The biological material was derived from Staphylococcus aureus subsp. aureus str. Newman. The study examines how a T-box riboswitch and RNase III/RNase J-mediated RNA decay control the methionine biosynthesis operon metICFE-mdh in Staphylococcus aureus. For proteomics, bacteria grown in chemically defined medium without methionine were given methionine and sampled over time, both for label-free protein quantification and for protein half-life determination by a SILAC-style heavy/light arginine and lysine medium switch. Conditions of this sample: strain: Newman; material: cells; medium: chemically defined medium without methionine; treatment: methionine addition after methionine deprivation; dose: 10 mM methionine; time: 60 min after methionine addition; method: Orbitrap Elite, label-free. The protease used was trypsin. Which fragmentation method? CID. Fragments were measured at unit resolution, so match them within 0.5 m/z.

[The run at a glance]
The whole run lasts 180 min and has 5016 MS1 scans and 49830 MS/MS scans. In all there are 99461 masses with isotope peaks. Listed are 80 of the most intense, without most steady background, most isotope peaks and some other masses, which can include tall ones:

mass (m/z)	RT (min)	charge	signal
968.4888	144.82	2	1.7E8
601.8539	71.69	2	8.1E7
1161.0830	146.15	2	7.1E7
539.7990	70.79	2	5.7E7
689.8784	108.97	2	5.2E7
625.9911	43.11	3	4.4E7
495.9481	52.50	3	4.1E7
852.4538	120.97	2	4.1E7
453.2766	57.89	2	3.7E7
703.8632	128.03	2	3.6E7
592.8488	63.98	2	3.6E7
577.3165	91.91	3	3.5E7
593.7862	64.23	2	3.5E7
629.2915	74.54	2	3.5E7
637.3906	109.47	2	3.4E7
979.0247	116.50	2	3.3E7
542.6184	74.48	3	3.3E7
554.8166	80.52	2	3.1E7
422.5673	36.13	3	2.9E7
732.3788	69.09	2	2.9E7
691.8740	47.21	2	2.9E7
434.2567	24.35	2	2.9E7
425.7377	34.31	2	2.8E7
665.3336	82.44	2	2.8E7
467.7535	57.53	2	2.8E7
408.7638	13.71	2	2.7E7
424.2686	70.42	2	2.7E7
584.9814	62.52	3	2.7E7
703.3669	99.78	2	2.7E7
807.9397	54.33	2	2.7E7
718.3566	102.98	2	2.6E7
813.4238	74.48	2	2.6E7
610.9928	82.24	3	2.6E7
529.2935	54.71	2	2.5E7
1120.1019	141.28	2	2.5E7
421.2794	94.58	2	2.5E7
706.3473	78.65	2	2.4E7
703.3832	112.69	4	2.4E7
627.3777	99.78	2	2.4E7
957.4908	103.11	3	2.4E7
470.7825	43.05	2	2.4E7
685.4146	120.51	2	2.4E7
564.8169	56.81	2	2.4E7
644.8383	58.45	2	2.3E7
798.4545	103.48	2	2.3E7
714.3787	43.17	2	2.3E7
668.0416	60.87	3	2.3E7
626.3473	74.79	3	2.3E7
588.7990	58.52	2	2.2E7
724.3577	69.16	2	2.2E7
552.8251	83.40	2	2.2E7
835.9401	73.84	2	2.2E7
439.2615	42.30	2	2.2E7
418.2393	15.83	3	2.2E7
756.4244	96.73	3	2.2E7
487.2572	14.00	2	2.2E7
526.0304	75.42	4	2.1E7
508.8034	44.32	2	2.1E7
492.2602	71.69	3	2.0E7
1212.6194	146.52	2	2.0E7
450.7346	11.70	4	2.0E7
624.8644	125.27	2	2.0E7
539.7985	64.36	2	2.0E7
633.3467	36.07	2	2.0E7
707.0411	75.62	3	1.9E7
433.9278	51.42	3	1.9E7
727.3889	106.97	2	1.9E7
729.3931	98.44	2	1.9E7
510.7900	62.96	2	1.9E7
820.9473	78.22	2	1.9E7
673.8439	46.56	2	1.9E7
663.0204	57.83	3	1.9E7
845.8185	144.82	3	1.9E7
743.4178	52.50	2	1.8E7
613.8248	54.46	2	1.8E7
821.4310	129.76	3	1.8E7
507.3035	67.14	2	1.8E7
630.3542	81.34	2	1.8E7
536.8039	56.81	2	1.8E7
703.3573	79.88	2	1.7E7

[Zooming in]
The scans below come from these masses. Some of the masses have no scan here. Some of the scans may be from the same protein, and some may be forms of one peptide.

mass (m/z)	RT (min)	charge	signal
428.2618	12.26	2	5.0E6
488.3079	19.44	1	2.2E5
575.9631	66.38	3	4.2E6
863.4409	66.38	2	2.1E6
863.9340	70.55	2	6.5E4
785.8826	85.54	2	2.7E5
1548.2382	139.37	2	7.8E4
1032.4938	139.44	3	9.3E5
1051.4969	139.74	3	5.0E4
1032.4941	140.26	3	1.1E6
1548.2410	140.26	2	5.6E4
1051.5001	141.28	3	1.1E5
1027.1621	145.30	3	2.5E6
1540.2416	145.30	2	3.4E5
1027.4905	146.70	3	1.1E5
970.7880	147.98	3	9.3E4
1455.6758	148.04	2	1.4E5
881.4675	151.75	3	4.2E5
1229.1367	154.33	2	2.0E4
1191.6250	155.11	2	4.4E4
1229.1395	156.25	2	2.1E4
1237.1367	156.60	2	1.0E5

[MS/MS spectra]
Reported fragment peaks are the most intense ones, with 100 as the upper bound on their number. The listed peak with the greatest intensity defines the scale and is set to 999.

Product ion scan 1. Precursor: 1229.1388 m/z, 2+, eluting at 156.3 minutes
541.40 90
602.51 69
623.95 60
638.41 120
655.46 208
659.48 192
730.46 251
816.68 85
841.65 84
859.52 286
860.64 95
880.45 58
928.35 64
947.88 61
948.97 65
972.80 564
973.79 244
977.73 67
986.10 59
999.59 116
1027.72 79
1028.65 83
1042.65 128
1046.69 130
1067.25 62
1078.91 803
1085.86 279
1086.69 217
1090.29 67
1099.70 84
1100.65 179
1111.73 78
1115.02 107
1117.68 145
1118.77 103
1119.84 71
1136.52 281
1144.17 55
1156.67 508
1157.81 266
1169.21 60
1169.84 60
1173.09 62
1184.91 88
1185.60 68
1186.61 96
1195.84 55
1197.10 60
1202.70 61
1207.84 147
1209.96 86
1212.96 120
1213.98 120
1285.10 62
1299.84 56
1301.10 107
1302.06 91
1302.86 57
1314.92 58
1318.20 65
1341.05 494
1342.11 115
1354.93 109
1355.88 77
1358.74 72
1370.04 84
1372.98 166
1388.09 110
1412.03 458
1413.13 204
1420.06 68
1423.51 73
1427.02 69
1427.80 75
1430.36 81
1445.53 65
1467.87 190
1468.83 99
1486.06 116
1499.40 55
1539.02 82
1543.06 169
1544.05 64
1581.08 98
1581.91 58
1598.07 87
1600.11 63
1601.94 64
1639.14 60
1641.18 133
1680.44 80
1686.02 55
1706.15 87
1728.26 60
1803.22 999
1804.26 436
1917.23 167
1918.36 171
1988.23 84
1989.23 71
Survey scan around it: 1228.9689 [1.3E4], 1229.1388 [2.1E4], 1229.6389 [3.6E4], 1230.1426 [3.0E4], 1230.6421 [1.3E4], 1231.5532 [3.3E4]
Interpretation: SVDPAANPYMALAAILEAGLDGIK(cam) (35%); alternatively SVDPAANPYMALAAILEAGLD(cam)GIK (30%)
From: Glutamine synthetase (glnA, P0A040), if the peptide is right
Peak identities under the best match: 602.51 is y(5); 659.48 is y(6); 730.46 is y(7); 859.52 is y(8); 972.80 is y(9); 1085.86 is y(10); 1156.67 is y(11); 1341.05 is y(13); 1412.03 is y(14); 1543.06 is y(15); 1706.15 is y(16); 1803.22 is y(17); 1917.23 is y(18); 1988.23 is y(19); 1078.91 is y(21)²⁺; 1136.52 is y(22)²⁺; 541.40 is b(6); 655.46 is b(7); 1046.69 is b(10); 1117.68 is b(11); 1372.98 is b(14); 1486.06 is b(15); 1728.26 is b(17); 841.65 is y(8)-H2O; 1209.96 is y(12)-H2O; 638.41 is b(7)-NH3; 1028.65 is b(10)-H2O; 1099.70 is b(11)-H2O; 1100.65 is b(11)-NH3; 1354.93 is b(14)-H2O; 1467.87 is b(15)-H2O; 1581.08 is b(16)-H2O; 1202.70 is a(12); 860.64 is y(8) isotope; 973.79 is y(9) isotope; 1086.69 is y(10) isotope; 1118.77 is b(11) isotope; 1157.81 is y(11) isotope; 1342.11 is y(13) isotope; 1413.13 is y(14) isotope; 1468.83 is b(15)-H2O isotope; 1544.05 is y(15) isotope; 1804.26 is y(17) isotope; 1918.36 is y(18) isotope; 1989.23 is y(19) isotope

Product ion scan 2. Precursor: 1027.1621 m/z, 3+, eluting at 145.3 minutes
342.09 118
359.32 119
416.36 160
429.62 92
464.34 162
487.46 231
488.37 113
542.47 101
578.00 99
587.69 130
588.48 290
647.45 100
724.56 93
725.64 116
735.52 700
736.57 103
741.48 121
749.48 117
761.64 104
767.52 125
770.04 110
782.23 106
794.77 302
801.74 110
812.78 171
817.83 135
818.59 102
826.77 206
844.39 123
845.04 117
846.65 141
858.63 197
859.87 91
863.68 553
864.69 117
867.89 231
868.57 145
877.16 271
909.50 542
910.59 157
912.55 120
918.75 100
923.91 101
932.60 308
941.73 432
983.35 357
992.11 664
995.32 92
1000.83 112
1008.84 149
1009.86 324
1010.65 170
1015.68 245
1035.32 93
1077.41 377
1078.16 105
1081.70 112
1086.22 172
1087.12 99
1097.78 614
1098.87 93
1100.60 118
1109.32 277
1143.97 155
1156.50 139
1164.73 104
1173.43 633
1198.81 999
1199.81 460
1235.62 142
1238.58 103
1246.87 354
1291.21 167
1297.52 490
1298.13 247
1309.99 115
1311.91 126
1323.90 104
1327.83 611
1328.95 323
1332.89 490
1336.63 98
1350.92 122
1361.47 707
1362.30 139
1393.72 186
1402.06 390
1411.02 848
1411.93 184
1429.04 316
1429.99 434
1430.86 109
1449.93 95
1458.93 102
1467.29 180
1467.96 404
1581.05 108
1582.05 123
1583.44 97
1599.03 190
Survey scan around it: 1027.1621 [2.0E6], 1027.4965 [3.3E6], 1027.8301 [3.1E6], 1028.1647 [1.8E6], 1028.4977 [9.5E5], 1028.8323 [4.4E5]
Interpretation: GKENAFFDPNTEMGLTETAYQFTAGVLK (99%)
From: Glutamine synthetase (glnA, P0A040)
Peak identities: 359.32 is y(3); 416.36 is y(4); 487.46 is y(5); 588.48 is y(6); 735.52 is y(7); 863.68 is y(8); 1097.78 is y(10); 1198.81 is y(11); 1327.83 is y(12); 1429.04 is y(13); 1599.03 is y(15); 1086.22 is y(20)²⁺; 1143.97 is y(21)²⁺; 647.45 is b(6); 794.77 is b(7); 909.50 is b(8); 1350.92 is b(12); 741.48 is b(13)²⁺; 770.04 is b(14)²⁺; 826.77 is b(15)²⁺; 877.16 is b(16)²⁺; 941.73 is b(17)²⁺; 992.11 is b(18)²⁺; 1109.32 is b(20)²⁺; 1173.43 is b(21)²⁺; 1246.87 is b(22)²⁺; 1297.52 is b(23)²⁺; 1332.89 is b(24)²⁺; 1361.47 is b(25)²⁺; 1411.02 is b(26)²⁺; 1467.29 is b(27)²⁺; 846.65 is y(8)-NH3; 932.60 is b(17)-H2O²⁺; 736.57 is y(7) isotope; 864.69 is y(8) isotope; 910.59 is b(8) isotope; 1098.87 is y(10) isotope; 1199.81 is y(11) isotope; 1328.95 is y(12) isotope

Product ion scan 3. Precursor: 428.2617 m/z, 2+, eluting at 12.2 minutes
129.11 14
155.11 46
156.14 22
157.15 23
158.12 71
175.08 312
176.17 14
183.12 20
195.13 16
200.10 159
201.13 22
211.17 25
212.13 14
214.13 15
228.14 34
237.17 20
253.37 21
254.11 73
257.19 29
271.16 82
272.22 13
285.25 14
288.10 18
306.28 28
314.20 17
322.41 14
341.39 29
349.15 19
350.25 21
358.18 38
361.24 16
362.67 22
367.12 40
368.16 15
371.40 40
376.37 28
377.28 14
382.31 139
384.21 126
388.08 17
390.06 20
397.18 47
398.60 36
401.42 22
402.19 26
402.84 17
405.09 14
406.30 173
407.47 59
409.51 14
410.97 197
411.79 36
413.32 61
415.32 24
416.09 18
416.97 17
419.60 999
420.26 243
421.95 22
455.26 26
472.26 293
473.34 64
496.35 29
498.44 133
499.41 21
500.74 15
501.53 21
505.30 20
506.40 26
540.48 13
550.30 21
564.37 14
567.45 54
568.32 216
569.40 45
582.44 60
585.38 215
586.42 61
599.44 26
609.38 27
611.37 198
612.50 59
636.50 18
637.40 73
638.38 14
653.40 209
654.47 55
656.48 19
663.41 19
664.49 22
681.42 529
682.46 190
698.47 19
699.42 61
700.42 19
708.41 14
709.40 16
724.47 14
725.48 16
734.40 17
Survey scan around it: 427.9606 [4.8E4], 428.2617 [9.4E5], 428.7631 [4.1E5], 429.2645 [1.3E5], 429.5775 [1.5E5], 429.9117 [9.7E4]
Interpretation: NRSPLIR (85%)
From: Glutamine synthetase (glnA, P0A040)
Peak identities: 175.08 is y(1); 401.42 is y(3); 498.44 is y(4); 585.38 is y(5); 271.16 is b(2); 358.18 is b(3); 455.26 is b(4); 568.32 is b(5); 681.42 is b(6); 157.15 is y(1)-H2O; 158.12 is y(1)-NH3; 384.21 is y(3)-NH3; 567.45 is y(5)-H2O; 254.11 is b(2)-NH3; 550.30 is b(5)-H2O; 653.40 is a(6); 419.60 is precursor-H2O²⁺; 499.41 is y(4) isotope; 569.40 is b(5) isotope; 586.42 is y(5) isotope; 682.46 is b(6) isotope

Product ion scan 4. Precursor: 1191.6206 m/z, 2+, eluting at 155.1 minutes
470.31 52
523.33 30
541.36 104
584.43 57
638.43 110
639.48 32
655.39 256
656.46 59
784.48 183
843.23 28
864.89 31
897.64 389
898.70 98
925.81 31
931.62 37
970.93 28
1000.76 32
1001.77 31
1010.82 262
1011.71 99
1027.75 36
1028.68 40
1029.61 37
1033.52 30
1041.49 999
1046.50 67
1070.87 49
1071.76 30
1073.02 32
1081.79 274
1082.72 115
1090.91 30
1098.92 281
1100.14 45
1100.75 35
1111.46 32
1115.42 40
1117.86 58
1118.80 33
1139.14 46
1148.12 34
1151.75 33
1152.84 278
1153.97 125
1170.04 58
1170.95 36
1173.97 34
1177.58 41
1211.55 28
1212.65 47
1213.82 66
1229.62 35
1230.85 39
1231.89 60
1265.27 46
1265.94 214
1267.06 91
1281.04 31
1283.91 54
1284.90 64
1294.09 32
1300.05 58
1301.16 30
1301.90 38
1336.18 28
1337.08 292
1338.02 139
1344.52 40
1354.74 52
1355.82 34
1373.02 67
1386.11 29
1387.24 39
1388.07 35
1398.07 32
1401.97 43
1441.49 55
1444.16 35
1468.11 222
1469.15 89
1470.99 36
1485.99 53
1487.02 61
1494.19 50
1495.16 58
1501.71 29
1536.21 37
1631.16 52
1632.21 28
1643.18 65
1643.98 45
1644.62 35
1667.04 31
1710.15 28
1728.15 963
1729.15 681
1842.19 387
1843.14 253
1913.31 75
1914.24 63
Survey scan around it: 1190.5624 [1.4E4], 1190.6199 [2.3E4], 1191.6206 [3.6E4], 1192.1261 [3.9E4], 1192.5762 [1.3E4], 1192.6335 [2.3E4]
Interpretation: SVDPAANPYMALAAILEAGLD(-h2o)GIK (60%); alternatively SVDPAANPYMALAAILE(-h2o)AGLDGIK (25%)
From: Glutamine synthetase (glnA, P0A040)
Peak identities under the best match: 584.43 is y(6); 784.48 is y(8); 897.64 is y(9); 1010.82 is y(10); 1081.79 is y(11); 1152.84 is y(12); 1265.94 is y(13); 1337.08 is y(14); 1468.11 is y(15); 1631.16 is y(16); 1728.15 is y(17); 1842.19 is y(18); 1913.31 is y(19); 1041.49 is y(21)²⁺; 1098.92 is y(22)²⁺; 470.31 is b(5); 541.36 is b(6); 655.39 is b(7); 1117.86 is b(11); 1230.85 is b(12); 1301.90 is b(13); 1373.02 is b(14); 1485.99 is b(15); 523.33 is b(6)-H2O; 638.43 is b(7)-NH3; 1028.68 is b(10)-H2O; 1100.75 is b(11)-NH3; 1213.82 is b(12)-NH3; 1283.91 is b(13)-H2O; 1284.90 is b(13)-NH3; 1354.74 is b(14)-H2O; 639.48 is b(7)-NH3 isotope; 656.46 is b(7) isotope; 1011.71 is y(10) isotope; 1082.72 is y(11) isotope; 1118.80 is b(11) isotope; 1153.97 is y(12) isotope; 1267.06 is y(13) isotope; 1338.02 is y(14) isotope; 1469.15 is y(15) isotope; 1487.02 is b(15) isotope; 1632.21 is y(16) isotope; 1729.15 is y(17) isotope; 1843.14 is y(18) isotope; 1914.24 is y(19) isotope

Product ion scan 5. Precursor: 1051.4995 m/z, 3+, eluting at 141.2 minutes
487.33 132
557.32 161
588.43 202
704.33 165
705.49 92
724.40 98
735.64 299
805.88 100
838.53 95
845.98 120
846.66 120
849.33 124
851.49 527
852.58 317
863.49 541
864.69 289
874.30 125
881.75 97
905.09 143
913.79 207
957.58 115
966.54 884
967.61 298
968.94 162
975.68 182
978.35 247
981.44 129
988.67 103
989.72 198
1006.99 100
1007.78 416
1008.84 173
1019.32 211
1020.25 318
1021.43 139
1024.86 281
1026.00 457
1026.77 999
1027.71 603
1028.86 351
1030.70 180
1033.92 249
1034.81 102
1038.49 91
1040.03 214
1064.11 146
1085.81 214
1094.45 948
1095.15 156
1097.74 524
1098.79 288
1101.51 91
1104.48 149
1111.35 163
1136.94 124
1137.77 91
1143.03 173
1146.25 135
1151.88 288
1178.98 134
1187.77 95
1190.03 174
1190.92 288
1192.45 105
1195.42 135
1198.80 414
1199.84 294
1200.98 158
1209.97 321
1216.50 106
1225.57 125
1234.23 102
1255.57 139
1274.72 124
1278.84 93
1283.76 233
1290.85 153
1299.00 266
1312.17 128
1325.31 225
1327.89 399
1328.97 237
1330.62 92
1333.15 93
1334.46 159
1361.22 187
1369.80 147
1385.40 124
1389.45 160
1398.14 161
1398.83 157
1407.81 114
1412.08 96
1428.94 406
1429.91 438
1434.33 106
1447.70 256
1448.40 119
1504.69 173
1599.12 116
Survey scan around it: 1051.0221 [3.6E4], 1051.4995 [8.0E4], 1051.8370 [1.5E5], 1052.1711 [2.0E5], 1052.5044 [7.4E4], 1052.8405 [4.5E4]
Interpretation: (cam)-GKENAFFDPNTEM(ox)GLTETAYQFTAGVLK (30%); alternatively GK(cam)ENAFFDPNTEM(ox)GLTETAYQFTAGVLK (20%); alternatively GKE(cam)NAFFDPNTEM(ox)GLTETAYQFTAGVLK (10%)
From: Glutamine synthetase (glnA, P0A040), if the peptide is right
Peak identities under the best match: 487.33 is y(5); 588.43 is y(6); 735.64 is y(7); 863.49 is y(8); 1026.77 is y(9); 1097.74 is y(10); 1198.80 is y(11); 1327.89 is y(12); 1428.94 is y(13); 1599.12 is y(15); 988.67 is y(18)²⁺; 1094.45 is y(20)²⁺; 1151.88 is y(21)²⁺; 1225.57 is y(22)²⁺; 1299.00 is y(23)²⁺; 1334.46 is y(24)²⁺; 557.32 is b(5); 851.49 is b(7); 966.54 is b(8); 1278.84 is b(11); 1407.81 is b(12); 913.79 is b(16)²⁺; 978.35 is b(17)²⁺; 1064.11 is b(19)²⁺; 1209.97 is b(21)²⁺; 704.33 is b(6) or b(12)²⁺; 852.58 is b(7) isotope; 967.61 is b(8) isotope; 1027.71 is y(9) isotope; 1098.79 is y(10) isotope; 1199.84 is y(11) isotope; 1328.97 is y(12) isotope; 1429.91 is y(13) isotope

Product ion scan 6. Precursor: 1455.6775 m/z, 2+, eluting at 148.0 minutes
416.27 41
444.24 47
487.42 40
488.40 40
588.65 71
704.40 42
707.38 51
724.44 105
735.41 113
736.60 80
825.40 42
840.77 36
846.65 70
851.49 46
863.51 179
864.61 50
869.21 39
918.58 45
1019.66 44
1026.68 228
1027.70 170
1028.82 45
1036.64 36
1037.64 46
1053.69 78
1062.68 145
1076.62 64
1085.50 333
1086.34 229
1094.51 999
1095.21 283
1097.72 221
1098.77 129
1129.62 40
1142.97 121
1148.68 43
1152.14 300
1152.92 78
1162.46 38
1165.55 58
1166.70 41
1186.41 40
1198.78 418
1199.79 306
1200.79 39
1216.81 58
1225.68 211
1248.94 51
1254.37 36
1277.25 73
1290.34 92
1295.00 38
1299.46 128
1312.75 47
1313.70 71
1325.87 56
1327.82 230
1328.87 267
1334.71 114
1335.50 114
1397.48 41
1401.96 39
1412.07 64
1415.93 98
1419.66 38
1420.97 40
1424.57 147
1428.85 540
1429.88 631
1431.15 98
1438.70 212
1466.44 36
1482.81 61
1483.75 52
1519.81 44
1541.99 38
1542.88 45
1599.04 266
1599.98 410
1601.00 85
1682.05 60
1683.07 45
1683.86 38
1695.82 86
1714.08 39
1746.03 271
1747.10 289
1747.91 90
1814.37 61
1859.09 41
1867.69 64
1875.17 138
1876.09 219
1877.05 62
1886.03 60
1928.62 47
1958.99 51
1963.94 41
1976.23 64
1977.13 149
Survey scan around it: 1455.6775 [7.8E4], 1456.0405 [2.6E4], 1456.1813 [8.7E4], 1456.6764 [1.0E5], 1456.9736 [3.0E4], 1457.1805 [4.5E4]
Compared with scan 2, the neutral mass is about 169.12 Da lighter. Recurring here: scan 2's y(5), y(7), y(8), y(10), y(11), y(12), y(13) and y(15).
Interpretation: ENAFFDPNTEM(ox)GLTETAYQFTAGVLK (99%)
From: Glutamine synthetase (glnA, P0A040)
Peak identities: 416.27 is y(4); 487.42 is y(5); 735.41 is y(7); 863.51 is y(8); 1026.68 is y(9); 1097.72 is y(10); 1198.78 is y(11); 1327.82 is y(12); 1428.85 is y(13); 1541.99 is y(14); 1599.04 is y(15); 1746.03 is y(16); 1875.17 is y(17); 1094.51 is y(20)²⁺; 724.44 is b(6); 1036.64 is b(9); 1165.55 is b(10); 1312.75 is b(11); 1482.81 is b(13); 846.65 is y(8)-NH3; 1958.99 is y(18)-NH3; 444.24 is b(4)-H2O; 707.38 is b(6)-NH3; 918.58 is b(8)-NH3; 1019.66 is b(9)-NH3; 1148.68 is b(10)-NH3; 1695.82 is b(15)-NH3; 864.61 is y(8) isotope; 1027.70 is y(9) isotope; 1098.77 is y(10) isotope; 1166.70 is b(10) isotope; 1199.79 is y(11) isotope; 1483.75 is b(13) isotope; 1542.88 is y(14) isotope; 1747.10 is y(16) isotope

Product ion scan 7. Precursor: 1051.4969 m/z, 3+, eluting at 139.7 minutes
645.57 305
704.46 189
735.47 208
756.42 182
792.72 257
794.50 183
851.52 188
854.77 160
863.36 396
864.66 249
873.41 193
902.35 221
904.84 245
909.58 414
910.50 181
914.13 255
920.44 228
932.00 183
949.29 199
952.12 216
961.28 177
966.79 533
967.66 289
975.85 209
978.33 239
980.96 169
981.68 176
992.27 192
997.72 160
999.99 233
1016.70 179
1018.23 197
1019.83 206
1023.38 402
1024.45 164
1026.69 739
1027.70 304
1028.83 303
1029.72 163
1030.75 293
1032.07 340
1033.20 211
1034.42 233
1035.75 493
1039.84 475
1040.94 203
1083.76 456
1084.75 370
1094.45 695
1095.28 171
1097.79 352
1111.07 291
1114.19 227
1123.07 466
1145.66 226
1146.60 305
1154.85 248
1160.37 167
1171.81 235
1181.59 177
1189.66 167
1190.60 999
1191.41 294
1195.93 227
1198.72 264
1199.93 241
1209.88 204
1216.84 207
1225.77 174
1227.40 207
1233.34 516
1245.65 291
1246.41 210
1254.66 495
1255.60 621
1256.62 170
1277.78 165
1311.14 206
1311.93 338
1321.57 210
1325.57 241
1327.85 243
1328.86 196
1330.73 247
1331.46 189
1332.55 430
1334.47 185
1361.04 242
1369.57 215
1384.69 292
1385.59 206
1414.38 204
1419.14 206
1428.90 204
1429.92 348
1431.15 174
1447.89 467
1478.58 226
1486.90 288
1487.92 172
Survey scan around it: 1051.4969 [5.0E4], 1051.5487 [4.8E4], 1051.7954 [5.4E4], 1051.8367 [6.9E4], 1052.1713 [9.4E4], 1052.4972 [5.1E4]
Interpretation: no peptide assigned

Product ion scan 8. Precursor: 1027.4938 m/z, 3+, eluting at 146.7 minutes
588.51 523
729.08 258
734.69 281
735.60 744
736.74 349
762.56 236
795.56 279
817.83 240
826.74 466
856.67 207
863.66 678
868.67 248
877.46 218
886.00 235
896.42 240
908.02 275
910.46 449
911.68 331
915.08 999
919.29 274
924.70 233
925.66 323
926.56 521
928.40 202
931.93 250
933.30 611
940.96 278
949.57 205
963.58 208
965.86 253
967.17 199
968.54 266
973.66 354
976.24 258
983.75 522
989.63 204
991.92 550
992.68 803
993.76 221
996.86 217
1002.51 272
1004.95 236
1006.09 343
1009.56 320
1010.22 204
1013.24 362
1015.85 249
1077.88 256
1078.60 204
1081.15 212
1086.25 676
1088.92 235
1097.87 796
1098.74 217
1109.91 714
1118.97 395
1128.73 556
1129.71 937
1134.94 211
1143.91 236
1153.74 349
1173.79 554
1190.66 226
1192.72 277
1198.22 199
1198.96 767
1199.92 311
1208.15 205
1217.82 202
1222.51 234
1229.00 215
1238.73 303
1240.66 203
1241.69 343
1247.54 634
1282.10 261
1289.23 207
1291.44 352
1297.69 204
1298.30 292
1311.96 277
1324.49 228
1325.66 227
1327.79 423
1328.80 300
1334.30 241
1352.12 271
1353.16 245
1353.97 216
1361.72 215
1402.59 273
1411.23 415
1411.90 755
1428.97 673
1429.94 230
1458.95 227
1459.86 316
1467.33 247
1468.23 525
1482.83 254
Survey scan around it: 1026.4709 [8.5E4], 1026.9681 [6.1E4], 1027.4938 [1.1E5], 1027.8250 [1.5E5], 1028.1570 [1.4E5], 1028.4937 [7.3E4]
Against scan 2, this peptide measures about 1.00 Da heavier. Recurring here: scan 2's y(7), y(8), y(10), y(11), y(12), y(13), y(20)²⁺ and y(21)²⁺.
Interpretation: GKEN(deam)AFFDPNTEMGLTETAYQFTAGVLK (80%); alternatively GKENAFFDPN(deam)TEMGLTETAYQFTAGVLK (5%)
From: Glutamine synthetase (glnA, P0A040)
Peak identities under the best match: 588.51 is y(6); 735.60 is y(7); 863.66 is y(8); 1097.87 is y(10); 1198.96 is y(11); 1327.79 is y(12); 1428.97 is y(13); 1086.25 is y(20)²⁺; 1143.91 is y(21)²⁺; 795.56 is b(7); 910.46 is b(8); 1482.83 is b(13); 877.46 is b(16)²⁺; 992.68 is b(18)²⁺; 1109.91 is b(20)²⁺; 1173.79 is b(21)²⁺; 1247.54 is b(22)²⁺; 1297.69 is b(23)²⁺; 1361.72 is b(25)²⁺; 1411.23 is b(26)²⁺; 989.63 is b(9)-H2O; 736.74 is y(7) isotope; 1098.74 is y(10) isotope; 1199.92 is y(11) isotope; 1328.80 is y(12) isotope; 1429.94 is y(13) isotope

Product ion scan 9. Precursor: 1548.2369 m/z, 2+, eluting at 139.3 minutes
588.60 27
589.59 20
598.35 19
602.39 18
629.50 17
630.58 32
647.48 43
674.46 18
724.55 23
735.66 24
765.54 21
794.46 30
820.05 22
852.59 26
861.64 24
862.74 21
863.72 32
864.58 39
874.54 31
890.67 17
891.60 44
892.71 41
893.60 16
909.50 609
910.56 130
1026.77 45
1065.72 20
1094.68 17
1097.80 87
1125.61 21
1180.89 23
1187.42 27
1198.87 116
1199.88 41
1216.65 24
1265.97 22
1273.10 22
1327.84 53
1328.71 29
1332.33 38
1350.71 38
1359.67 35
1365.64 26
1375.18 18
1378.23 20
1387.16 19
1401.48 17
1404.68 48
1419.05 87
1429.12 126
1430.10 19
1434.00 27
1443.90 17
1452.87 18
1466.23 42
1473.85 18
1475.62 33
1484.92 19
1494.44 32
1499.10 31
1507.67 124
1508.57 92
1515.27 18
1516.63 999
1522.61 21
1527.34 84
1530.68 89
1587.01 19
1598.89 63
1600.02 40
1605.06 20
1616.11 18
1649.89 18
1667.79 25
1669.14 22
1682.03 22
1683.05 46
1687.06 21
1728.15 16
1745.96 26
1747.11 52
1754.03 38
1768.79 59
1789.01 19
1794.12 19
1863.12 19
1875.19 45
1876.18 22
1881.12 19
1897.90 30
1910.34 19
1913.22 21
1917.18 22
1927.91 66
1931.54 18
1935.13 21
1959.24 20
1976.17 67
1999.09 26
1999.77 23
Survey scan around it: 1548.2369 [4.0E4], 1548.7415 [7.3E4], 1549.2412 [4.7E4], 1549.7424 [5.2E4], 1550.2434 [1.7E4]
Relative to scan 2, this peptide measures about 15.99 Da heavier. Shared peaks include scan 2's b(12), y(6), y(7), y(8), y(10), y(11), y(12) and y(13). Shifted by that mass, divided by the ion's charge: scan 2's b(26)²⁺ to 1419.05.
Interpretation: GKENAFFDPNTEM(ox)GLTETAYQFTAGVLK (99%)
From: Glutamine synthetase (glnA, P0A040)
Peak identities: 588.60 is y(6); 735.66 is y(7); 863.72 is y(8); 1026.77 is y(9); 1097.80 is y(10); 1198.87 is y(11); 1327.84 is y(12); 1429.12 is y(13); 1745.96 is y(16); 1875.19 is y(17); 1976.17 is y(18); 647.48 is b(6); 794.46 is b(7); 909.50 is b(8); 1350.71 is b(12); 1667.79 is b(15); 1897.90 is b(17); 1999.09 is b(18); 1419.05 is b(26)²⁺; 1180.89 is y(11)-H2O; 629.50 is b(6)-H2O; 630.58 is b(6)-NH3; 891.60 is b(8)-H2O; 1649.89 is b(15)-H2O; 910.56 is b(8) isotope; 1199.88 is y(11) isotope; 1328.71 is y(12) isotope; 1430.10 is y(13) isotope; 1876.18 is y(17) isotope

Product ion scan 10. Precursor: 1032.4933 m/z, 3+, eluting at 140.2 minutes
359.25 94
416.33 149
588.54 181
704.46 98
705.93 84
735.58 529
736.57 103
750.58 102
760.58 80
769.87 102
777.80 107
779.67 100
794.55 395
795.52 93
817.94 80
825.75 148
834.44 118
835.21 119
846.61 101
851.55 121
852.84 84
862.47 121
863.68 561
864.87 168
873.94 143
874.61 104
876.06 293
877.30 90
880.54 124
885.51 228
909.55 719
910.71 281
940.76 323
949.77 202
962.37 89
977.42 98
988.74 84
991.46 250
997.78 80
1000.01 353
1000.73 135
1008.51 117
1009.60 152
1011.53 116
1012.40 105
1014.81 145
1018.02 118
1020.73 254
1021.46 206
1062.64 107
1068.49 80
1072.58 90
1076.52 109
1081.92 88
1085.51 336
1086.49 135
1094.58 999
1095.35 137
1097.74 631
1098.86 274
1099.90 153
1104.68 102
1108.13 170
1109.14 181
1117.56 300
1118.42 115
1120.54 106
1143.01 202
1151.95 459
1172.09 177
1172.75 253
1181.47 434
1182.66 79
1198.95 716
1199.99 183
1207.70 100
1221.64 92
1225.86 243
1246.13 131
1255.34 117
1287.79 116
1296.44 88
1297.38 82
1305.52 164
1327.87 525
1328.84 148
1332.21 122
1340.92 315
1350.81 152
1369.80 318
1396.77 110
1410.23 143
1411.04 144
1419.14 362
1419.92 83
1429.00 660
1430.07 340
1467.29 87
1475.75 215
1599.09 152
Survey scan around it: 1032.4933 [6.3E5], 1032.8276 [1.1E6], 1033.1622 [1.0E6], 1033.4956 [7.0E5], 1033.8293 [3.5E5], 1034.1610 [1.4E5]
Same neutral mass as scan 9, in a different charge state. Shared peaks include scan 9's b(26)²⁺, y(6), y(7), y(8), y(10), y(11), y(12) and y(13).
Interpretation: GKENAFFDPNTEM(ox)GLTETAYQFTAGVLK (99%)
From: Glutamine synthetase (glnA, P0A040)
Peak identities: 416.33 is y(4); 588.54 is y(6); 735.58 is y(7); 863.68 is y(8); 1097.74 is y(10); 1198.95 is y(11); 1327.87 is y(12); 1429.00 is y(13); 1599.09 is y(15); 873.94 is y(16)²⁺; 988.74 is y(18)²⁺; 1151.95 is y(21)²⁺; 794.55 is b(7); 909.55 is b(8); 1221.64 is b(11); 1350.81 is b(12); 834.44 is b(15)²⁺; 949.77 is b(17)²⁺; 1000.01 is b(18)²⁺; 1181.47 is b(21)²⁺; 1305.52 is b(23)²⁺; 1340.92 is b(24)²⁺; 1419.14 is b(26)²⁺; 846.61 is y(8)-NH3; 876.06 is b(16)-H2O²⁺; 940.76 is b(17)-H2O²⁺; 736.57 is y(7) isotope; 795.52 is b(7) isotope; 864.87 is y(8) isotope; 910.71 is b(8) isotope; 1098.86 is y(10) isotope; 1199.99 is y(11) isotope; 1328.84 is y(12) isotope; 1430.07 is y(13) isotope

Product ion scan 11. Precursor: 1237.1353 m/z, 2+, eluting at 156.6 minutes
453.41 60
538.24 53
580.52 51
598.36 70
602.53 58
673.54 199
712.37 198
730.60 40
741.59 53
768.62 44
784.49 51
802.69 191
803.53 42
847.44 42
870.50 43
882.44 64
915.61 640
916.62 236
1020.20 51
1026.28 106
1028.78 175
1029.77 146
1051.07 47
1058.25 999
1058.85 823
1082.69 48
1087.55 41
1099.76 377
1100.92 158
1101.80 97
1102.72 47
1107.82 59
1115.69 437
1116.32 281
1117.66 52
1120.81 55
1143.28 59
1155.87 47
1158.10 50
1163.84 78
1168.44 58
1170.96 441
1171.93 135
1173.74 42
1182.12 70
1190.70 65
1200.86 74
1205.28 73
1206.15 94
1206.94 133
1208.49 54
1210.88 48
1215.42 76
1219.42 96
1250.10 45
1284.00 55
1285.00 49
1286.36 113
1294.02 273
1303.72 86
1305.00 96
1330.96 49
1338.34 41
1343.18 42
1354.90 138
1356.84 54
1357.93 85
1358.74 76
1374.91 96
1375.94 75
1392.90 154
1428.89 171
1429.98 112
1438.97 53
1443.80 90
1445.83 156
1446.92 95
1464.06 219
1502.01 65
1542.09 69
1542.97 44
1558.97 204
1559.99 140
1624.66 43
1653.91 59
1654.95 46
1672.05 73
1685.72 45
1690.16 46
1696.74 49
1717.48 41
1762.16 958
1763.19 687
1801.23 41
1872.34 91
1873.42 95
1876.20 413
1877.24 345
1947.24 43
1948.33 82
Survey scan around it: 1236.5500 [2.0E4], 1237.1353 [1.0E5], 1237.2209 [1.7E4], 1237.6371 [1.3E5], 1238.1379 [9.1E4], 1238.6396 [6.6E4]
Interpretation: (cam)-SVDPAANPYM(ox)ALAAILEAGLDGIK (45%)
From: Glutamine synthetase (glnA, P0A040), if the peptide is right
Peak identities: 602.53 is y(6); 673.54 is y(7); 802.69 is y(8); 915.61 is y(9); 1028.78 is y(10); 1099.76 is y(11); 1170.96 is y(12); 1284.00 is y(13); 1354.90 is y(14); 1502.01 is y(15); 1762.16 is y(17); 1876.20 is y(18); 1947.24 is y(19); 1058.25 is y(21)²⁺; 1115.69 is y(22)²⁺; 598.36 is b(6); 712.37 is b(7); 1190.70 is b(11); 1303.72 is b(12); 1374.91 is b(13); 1445.83 is b(14); 1558.97 is b(15); 1672.05 is b(16); 784.49 is y(8)-H2O; 1082.69 is y(11)-NH3; 580.52 is b(6)-H2O; 1173.74 is b(11)-NH3; 1356.84 is b(13)-H2O; 1428.89 is b(14)-NH3; 1653.91 is b(16)-H2O; 803.53 is y(8) isotope; 916.62 is y(9) isotope; 1029.77 is y(10) isotope; 1100.92 is y(11) isotope; 1171.93 is y(12) isotope; 1285.00 is y(13) isotope; 1375.94 is b(13) isotope; 1429.98 is b(14)-NH3 isotope; 1446.92 is b(14) isotope; 1559.99 is b(15) isotope; 1763.19 is y(17) isotope; 1877.24 is y(18) isotope

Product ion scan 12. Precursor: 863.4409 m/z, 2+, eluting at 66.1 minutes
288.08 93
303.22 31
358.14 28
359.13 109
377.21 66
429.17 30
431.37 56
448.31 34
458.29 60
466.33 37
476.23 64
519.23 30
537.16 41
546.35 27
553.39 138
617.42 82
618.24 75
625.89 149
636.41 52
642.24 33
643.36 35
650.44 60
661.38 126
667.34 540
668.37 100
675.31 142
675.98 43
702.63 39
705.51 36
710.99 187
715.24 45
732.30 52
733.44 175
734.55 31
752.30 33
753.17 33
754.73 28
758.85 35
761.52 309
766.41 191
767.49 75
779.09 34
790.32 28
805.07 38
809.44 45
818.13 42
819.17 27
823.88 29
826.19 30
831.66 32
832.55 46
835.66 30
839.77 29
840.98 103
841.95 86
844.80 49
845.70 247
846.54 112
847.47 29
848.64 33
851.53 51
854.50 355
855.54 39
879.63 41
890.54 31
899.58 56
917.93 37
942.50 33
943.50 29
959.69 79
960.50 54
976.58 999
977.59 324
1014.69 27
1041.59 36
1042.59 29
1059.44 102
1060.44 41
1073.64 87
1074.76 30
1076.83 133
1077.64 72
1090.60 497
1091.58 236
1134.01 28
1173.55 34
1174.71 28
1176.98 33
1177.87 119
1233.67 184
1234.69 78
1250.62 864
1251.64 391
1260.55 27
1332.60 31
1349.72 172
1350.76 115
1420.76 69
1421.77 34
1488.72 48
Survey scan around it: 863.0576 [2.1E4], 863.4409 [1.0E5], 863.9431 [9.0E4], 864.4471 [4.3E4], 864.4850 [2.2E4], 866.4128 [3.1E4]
Interpretation: GFTAVC(cam)NPLVNSYKR (99%)
From: Glutamine synthetase (glnA, P0A040)
Peak identities: 303.22 is y(2); 466.33 is y(3); 553.39 is y(4); 667.34 is y(5); 766.41 is y(6); 976.58 is y(8); 1090.60 is y(9); 1250.62 is y(10); 625.89 is y(10)²⁺; 1349.72 is y(11); 675.31 is y(11)²⁺; 1420.76 is y(12); 710.99 is y(12)²⁺; 761.52 is y(13)²⁺; 377.21 is b(4); 476.23 is b(5); 636.41 is b(6); 960.50 is b(9); 1059.44 is b(10); 1173.55 is b(11); 1260.55 is b(12); 1073.64 is y(9)-NH3; 1233.67 is y(10)-NH3; 288.08 is b(3)-H2O; 359.13 is b(4)-H2O; 458.29 is b(5)-H2O; 732.30 is b(7)-H2O; 942.50 is b(9)-H2O; 1041.59 is b(10)-H2O; 854.50 is precursor-H2O²⁺; 668.37 is y(5) isotope; 767.49 is y(6) isotope; 977.59 is y(8) isotope; 1060.44 is b(10) isotope; 1074.76 is y(9)-NH3 isotope; 1091.58 is y(9) isotope; 1174.71 is b(11) isotope; 1234.69 is y(10)-NH3 isotope; 1251.64 is y(10) isotope; 1350.76 is y(11) isotope; 1421.77 is y(12) isotope

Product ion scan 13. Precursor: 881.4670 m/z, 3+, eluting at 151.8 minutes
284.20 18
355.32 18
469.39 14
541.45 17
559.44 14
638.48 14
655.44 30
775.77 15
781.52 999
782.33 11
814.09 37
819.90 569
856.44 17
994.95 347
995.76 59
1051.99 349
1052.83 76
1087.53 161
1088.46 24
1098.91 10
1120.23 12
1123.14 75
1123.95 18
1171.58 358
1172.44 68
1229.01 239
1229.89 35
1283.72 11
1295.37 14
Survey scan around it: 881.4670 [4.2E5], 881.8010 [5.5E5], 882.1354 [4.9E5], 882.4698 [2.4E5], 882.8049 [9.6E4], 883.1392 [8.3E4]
Interpretation: SVDPAANPYMALAAILEAGLDGIKNK (60%)
From: Glutamine synthetase (glnA, P0A040), if the peptide is right
Peak identities: 994.95 is y(19)²⁺; 1051.99 is y(20)²⁺; 1087.53 is y(21)²⁺; 1171.58 is y(23)²⁺; 781.52 is y(23)³⁺; 1229.01 is y(24)²⁺; 819.90 is y(24)³⁺; 655.44 is b(7)

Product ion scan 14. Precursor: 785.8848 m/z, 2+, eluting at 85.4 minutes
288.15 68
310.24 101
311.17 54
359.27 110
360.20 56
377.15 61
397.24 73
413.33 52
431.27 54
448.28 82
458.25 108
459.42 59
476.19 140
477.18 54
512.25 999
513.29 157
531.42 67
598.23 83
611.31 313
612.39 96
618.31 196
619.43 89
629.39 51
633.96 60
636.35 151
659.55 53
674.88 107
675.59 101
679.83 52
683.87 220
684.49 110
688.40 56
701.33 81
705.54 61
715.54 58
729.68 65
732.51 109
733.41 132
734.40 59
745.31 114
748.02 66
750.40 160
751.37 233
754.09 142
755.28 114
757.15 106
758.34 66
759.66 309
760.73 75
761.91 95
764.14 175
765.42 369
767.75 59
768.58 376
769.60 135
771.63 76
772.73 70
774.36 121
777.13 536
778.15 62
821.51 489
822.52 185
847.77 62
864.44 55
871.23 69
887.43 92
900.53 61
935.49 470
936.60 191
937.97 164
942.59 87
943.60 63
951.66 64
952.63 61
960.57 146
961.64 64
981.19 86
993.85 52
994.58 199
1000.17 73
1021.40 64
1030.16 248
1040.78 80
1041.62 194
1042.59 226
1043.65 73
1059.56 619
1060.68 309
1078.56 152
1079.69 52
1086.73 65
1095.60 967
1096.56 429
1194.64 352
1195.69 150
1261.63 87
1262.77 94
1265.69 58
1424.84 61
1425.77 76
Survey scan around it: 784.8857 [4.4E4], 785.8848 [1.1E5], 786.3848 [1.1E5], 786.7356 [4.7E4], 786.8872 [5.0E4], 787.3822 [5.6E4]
Compared with scan 12, this peptide measures about 155.11 Da lighter. Shared peaks include scan 12's b(4), b(5), b(6), b(9) and b(10). Shifted by that mass: that scan's y(5) to 512.25 (y(4) here), y(6) to 611.31 (y(5) here), y(8) to 821.51 (y(7) here), y(9) to 935.49 (y(8) here), y(10) to 1095.60 (y(9) here).
Interpretation: GFTAVC(cam)NPLVN(deam)SYK (98%)
From: Glutamine synthetase (glnA, P0A040)
Peak identities: 310.24 is y(2); 397.24 is y(3); 512.25 is y(4); 611.31 is y(5); 821.51 is y(7); 935.49 is y(8); 1095.60 is y(9); 1194.64 is y(10); 1265.69 is y(11); 683.87 is y(12)²⁺; 377.15 is b(4); 476.19 is b(5); 636.35 is b(6); 750.40 is b(7); 960.57 is b(9); 1059.56 is b(10); 1261.63 is b(12); 1424.84 is b(13); 1078.56 is y(9)-NH3; 288.15 is b(3)-H2O; 359.27 is b(4)-H2O; 458.25 is b(5)-H2O; 618.31 is b(6)-H2O; 733.41 is b(7)-NH3; 942.59 is b(9)-H2O; 1041.62 is b(10)-H2O; 1042.59 is b(10)-NH3; 448.28 is a(5); 777.13 is precursor-H2O²⁺; 477.18 is b(5) isotope; 513.29 is y(4) isotope; 612.39 is y(5) isotope; 619.43 is b(6)-H2O isotope; 734.40 is b(7)-NH3 isotope; 822.52 is y(7) isotope; 936.60 is y(8) isotope; 961.64 is b(9) isotope; 1043.65 is b(10)-NH3 isotope; 1060.68 is b(10) isotope; 1079.69 is y(9)-NH3 isotope; 1096.56 is y(9) isotope; 1195.69 is y(10) isotope

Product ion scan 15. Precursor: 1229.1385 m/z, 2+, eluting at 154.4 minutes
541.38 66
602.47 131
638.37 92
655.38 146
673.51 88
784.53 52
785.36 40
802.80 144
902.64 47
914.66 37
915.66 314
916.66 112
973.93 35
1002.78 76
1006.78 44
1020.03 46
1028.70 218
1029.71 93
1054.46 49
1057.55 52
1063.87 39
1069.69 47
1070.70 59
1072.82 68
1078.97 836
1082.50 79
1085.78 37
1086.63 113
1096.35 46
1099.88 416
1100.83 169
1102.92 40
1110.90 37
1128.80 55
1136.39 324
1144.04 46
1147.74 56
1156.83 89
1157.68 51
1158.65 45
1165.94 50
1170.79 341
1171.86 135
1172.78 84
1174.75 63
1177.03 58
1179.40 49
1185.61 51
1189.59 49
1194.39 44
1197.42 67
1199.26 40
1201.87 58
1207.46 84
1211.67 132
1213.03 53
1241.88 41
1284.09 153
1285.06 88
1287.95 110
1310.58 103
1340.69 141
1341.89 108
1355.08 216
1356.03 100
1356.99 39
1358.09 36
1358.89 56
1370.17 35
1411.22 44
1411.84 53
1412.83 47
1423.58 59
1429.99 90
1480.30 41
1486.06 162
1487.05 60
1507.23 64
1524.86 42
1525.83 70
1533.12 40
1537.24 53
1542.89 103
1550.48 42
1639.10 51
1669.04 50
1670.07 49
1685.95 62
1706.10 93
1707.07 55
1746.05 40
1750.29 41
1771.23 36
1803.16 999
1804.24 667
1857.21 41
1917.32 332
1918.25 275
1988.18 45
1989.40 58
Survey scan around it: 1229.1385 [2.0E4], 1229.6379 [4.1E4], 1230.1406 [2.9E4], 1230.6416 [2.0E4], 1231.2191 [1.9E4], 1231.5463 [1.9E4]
Interpretation: unassigned

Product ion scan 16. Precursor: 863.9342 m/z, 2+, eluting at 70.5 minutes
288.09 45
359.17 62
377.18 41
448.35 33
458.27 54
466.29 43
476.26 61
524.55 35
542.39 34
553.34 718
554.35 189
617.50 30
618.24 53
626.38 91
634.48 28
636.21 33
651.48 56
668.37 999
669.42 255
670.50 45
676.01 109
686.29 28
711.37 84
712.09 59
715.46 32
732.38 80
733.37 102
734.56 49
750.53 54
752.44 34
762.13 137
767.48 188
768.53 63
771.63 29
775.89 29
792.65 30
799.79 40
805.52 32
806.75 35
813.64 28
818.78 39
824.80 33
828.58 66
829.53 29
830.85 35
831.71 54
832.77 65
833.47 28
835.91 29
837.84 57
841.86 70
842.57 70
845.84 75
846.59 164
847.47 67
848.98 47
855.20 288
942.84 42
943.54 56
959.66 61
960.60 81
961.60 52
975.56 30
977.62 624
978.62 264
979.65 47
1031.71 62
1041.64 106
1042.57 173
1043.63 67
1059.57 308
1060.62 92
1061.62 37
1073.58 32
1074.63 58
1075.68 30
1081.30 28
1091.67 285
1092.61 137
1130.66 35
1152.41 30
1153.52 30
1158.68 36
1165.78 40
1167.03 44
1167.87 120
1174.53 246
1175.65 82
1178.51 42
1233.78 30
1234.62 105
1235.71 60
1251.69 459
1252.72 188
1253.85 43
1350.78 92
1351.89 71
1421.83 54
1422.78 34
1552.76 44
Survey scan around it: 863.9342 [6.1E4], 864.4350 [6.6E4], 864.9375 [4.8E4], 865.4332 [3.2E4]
Relative to scan 12, this peptide measures about 0.99 Da heavier. Shared peaks include that scan's b(4), b(5), b(10), y(3), y(4), y(10)²⁺ and y(12)²⁺.
Interpretation: GFTAVC(cam)NPLVN(deam)SYKR (99%)
From: Glutamine synthetase (glnA, P0A040)
Peak identities: 466.29 is y(3); 553.34 is y(4); 668.37 is y(5); 767.48 is y(6); 977.62 is y(8); 1091.67 is y(9); 1251.69 is y(10); 626.38 is y(10)²⁺; 1350.78 is y(11); 676.01 is y(11)²⁺; 1421.83 is y(12); 711.37 is y(12)²⁺; 762.13 is y(13)²⁺; 377.18 is b(4); 476.26 is b(5); 847.47 is b(8); 1059.57 is b(10); 1174.53 is b(11); 1552.76 is b(14); 651.48 is y(5)-NH3; 959.66 is y(8)-H2O; 1073.58 is y(9)-H2O; 1074.63 is y(9)-NH3; 1234.62 is y(10)-NH3; 359.17 is b(4)-H2O; 458.27 is b(5)-H2O; 618.24 is b(6)-H2O; 732.38 is b(7)-H2O; 733.37 is b(7)-NH3; 943.54 is b(9)-NH3; 1041.64 is b(10)-H2O; 1042.57 is b(10)-NH3; 960.60 is b(9) or y(8)-NH3; 855.20 is precursor-H2O²⁺; 554.35 is y(4) isotope; 669.42 is y(5) isotope; 734.56 is b(7)-NH3 isotope; 768.53 is y(6) isotope; 978.62 is y(8) isotope; 1043.63 is b(10)-NH3 isotope; 1060.62 is b(10) isotope; 1075.68 is y(9)-NH3 isotope; 1092.61 is y(9) isotope; 1175.65 is b(11) isotope; 1235.71 is y(10)-NH3 isotope; 1252.72 is y(10) isotope; 1351.89 is y(11) isotope; 1422.78 is y(12) isotope

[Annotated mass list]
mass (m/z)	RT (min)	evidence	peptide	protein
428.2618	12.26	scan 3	NRSPLIR	glnA
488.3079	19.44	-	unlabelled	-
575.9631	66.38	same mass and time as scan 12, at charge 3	GFTAVC(cam)NPLVNSYKR	glnA
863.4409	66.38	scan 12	GFTAVC(cam)NPLVNSYKR	glnA
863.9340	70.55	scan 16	GFTAVC(cam)NPLVN(deam)SYKR	glnA
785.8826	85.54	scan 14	GFTAVC(cam)NPLVN(deam)SYK	glnA
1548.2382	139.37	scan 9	GKENAFFDPNTEM(ox)GLTETAYQFTAGVLK	glnA
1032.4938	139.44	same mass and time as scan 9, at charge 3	GKENAFFDPNTEM(ox)GLTETAYQFTAGVLK	glnA
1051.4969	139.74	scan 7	unlabelled	-
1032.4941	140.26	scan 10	GKENAFFDPNTEM(ox)GLTETAYQFTAGVLK	glnA
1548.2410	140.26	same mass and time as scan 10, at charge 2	GKENAFFDPNTEM(ox)GLTETAYQFTAGVLK	glnA
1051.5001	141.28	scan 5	(cam)-GKENAFFDPNTEM(ox)GLTETAYQFTAGVLK (only a guess)	glnA, if the peptide is right
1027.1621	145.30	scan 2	GKENAFFDPNTEMGLTETAYQFTAGVLK	glnA
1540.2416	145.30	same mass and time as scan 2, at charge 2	GKENAFFDPNTEMGLTETAYQFTAGVLK	glnA
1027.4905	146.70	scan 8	GKEN(deam)AFFDPNTEMGLTETAYQFTAGVLK (site uncertain)	glnA
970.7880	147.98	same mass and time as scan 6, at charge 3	ENAFFDPNTEM(ox)GLTETAYQFTAGVLK	glnA
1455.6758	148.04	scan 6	ENAFFDPNTEM(ox)GLTETAYQFTAGVLK	glnA
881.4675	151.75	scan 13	SVDPAANPYMALAAILEAGLDGIKNK (uncertain)	glnA, if the peptide is right
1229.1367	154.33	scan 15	unlabelled	-
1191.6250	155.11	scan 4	SVDPAANPYMALAAILEAGLD(-h2o)GIK (site uncertain)	glnA
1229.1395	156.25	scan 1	SVDPAANPYMALAAILEAGLDGIK(cam) (only a guess)	glnA, if the peptide is right
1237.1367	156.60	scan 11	(cam)-SVDPAANPYM(ox)ALAAILEAGLDGIK (only a guess)	glnA, if the peptide is right

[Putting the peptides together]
- Scans 2, 3, 4, 6, 8, 9, 10, 12, 14 and 16: 6 peptides of Glutamine synthetase (glnA, P0A040). These scans cover residues 255-282, 286-300, 317-323 and 338-361 of its 446 residues. Scans 1, 5, 11 and 13 may belong here too.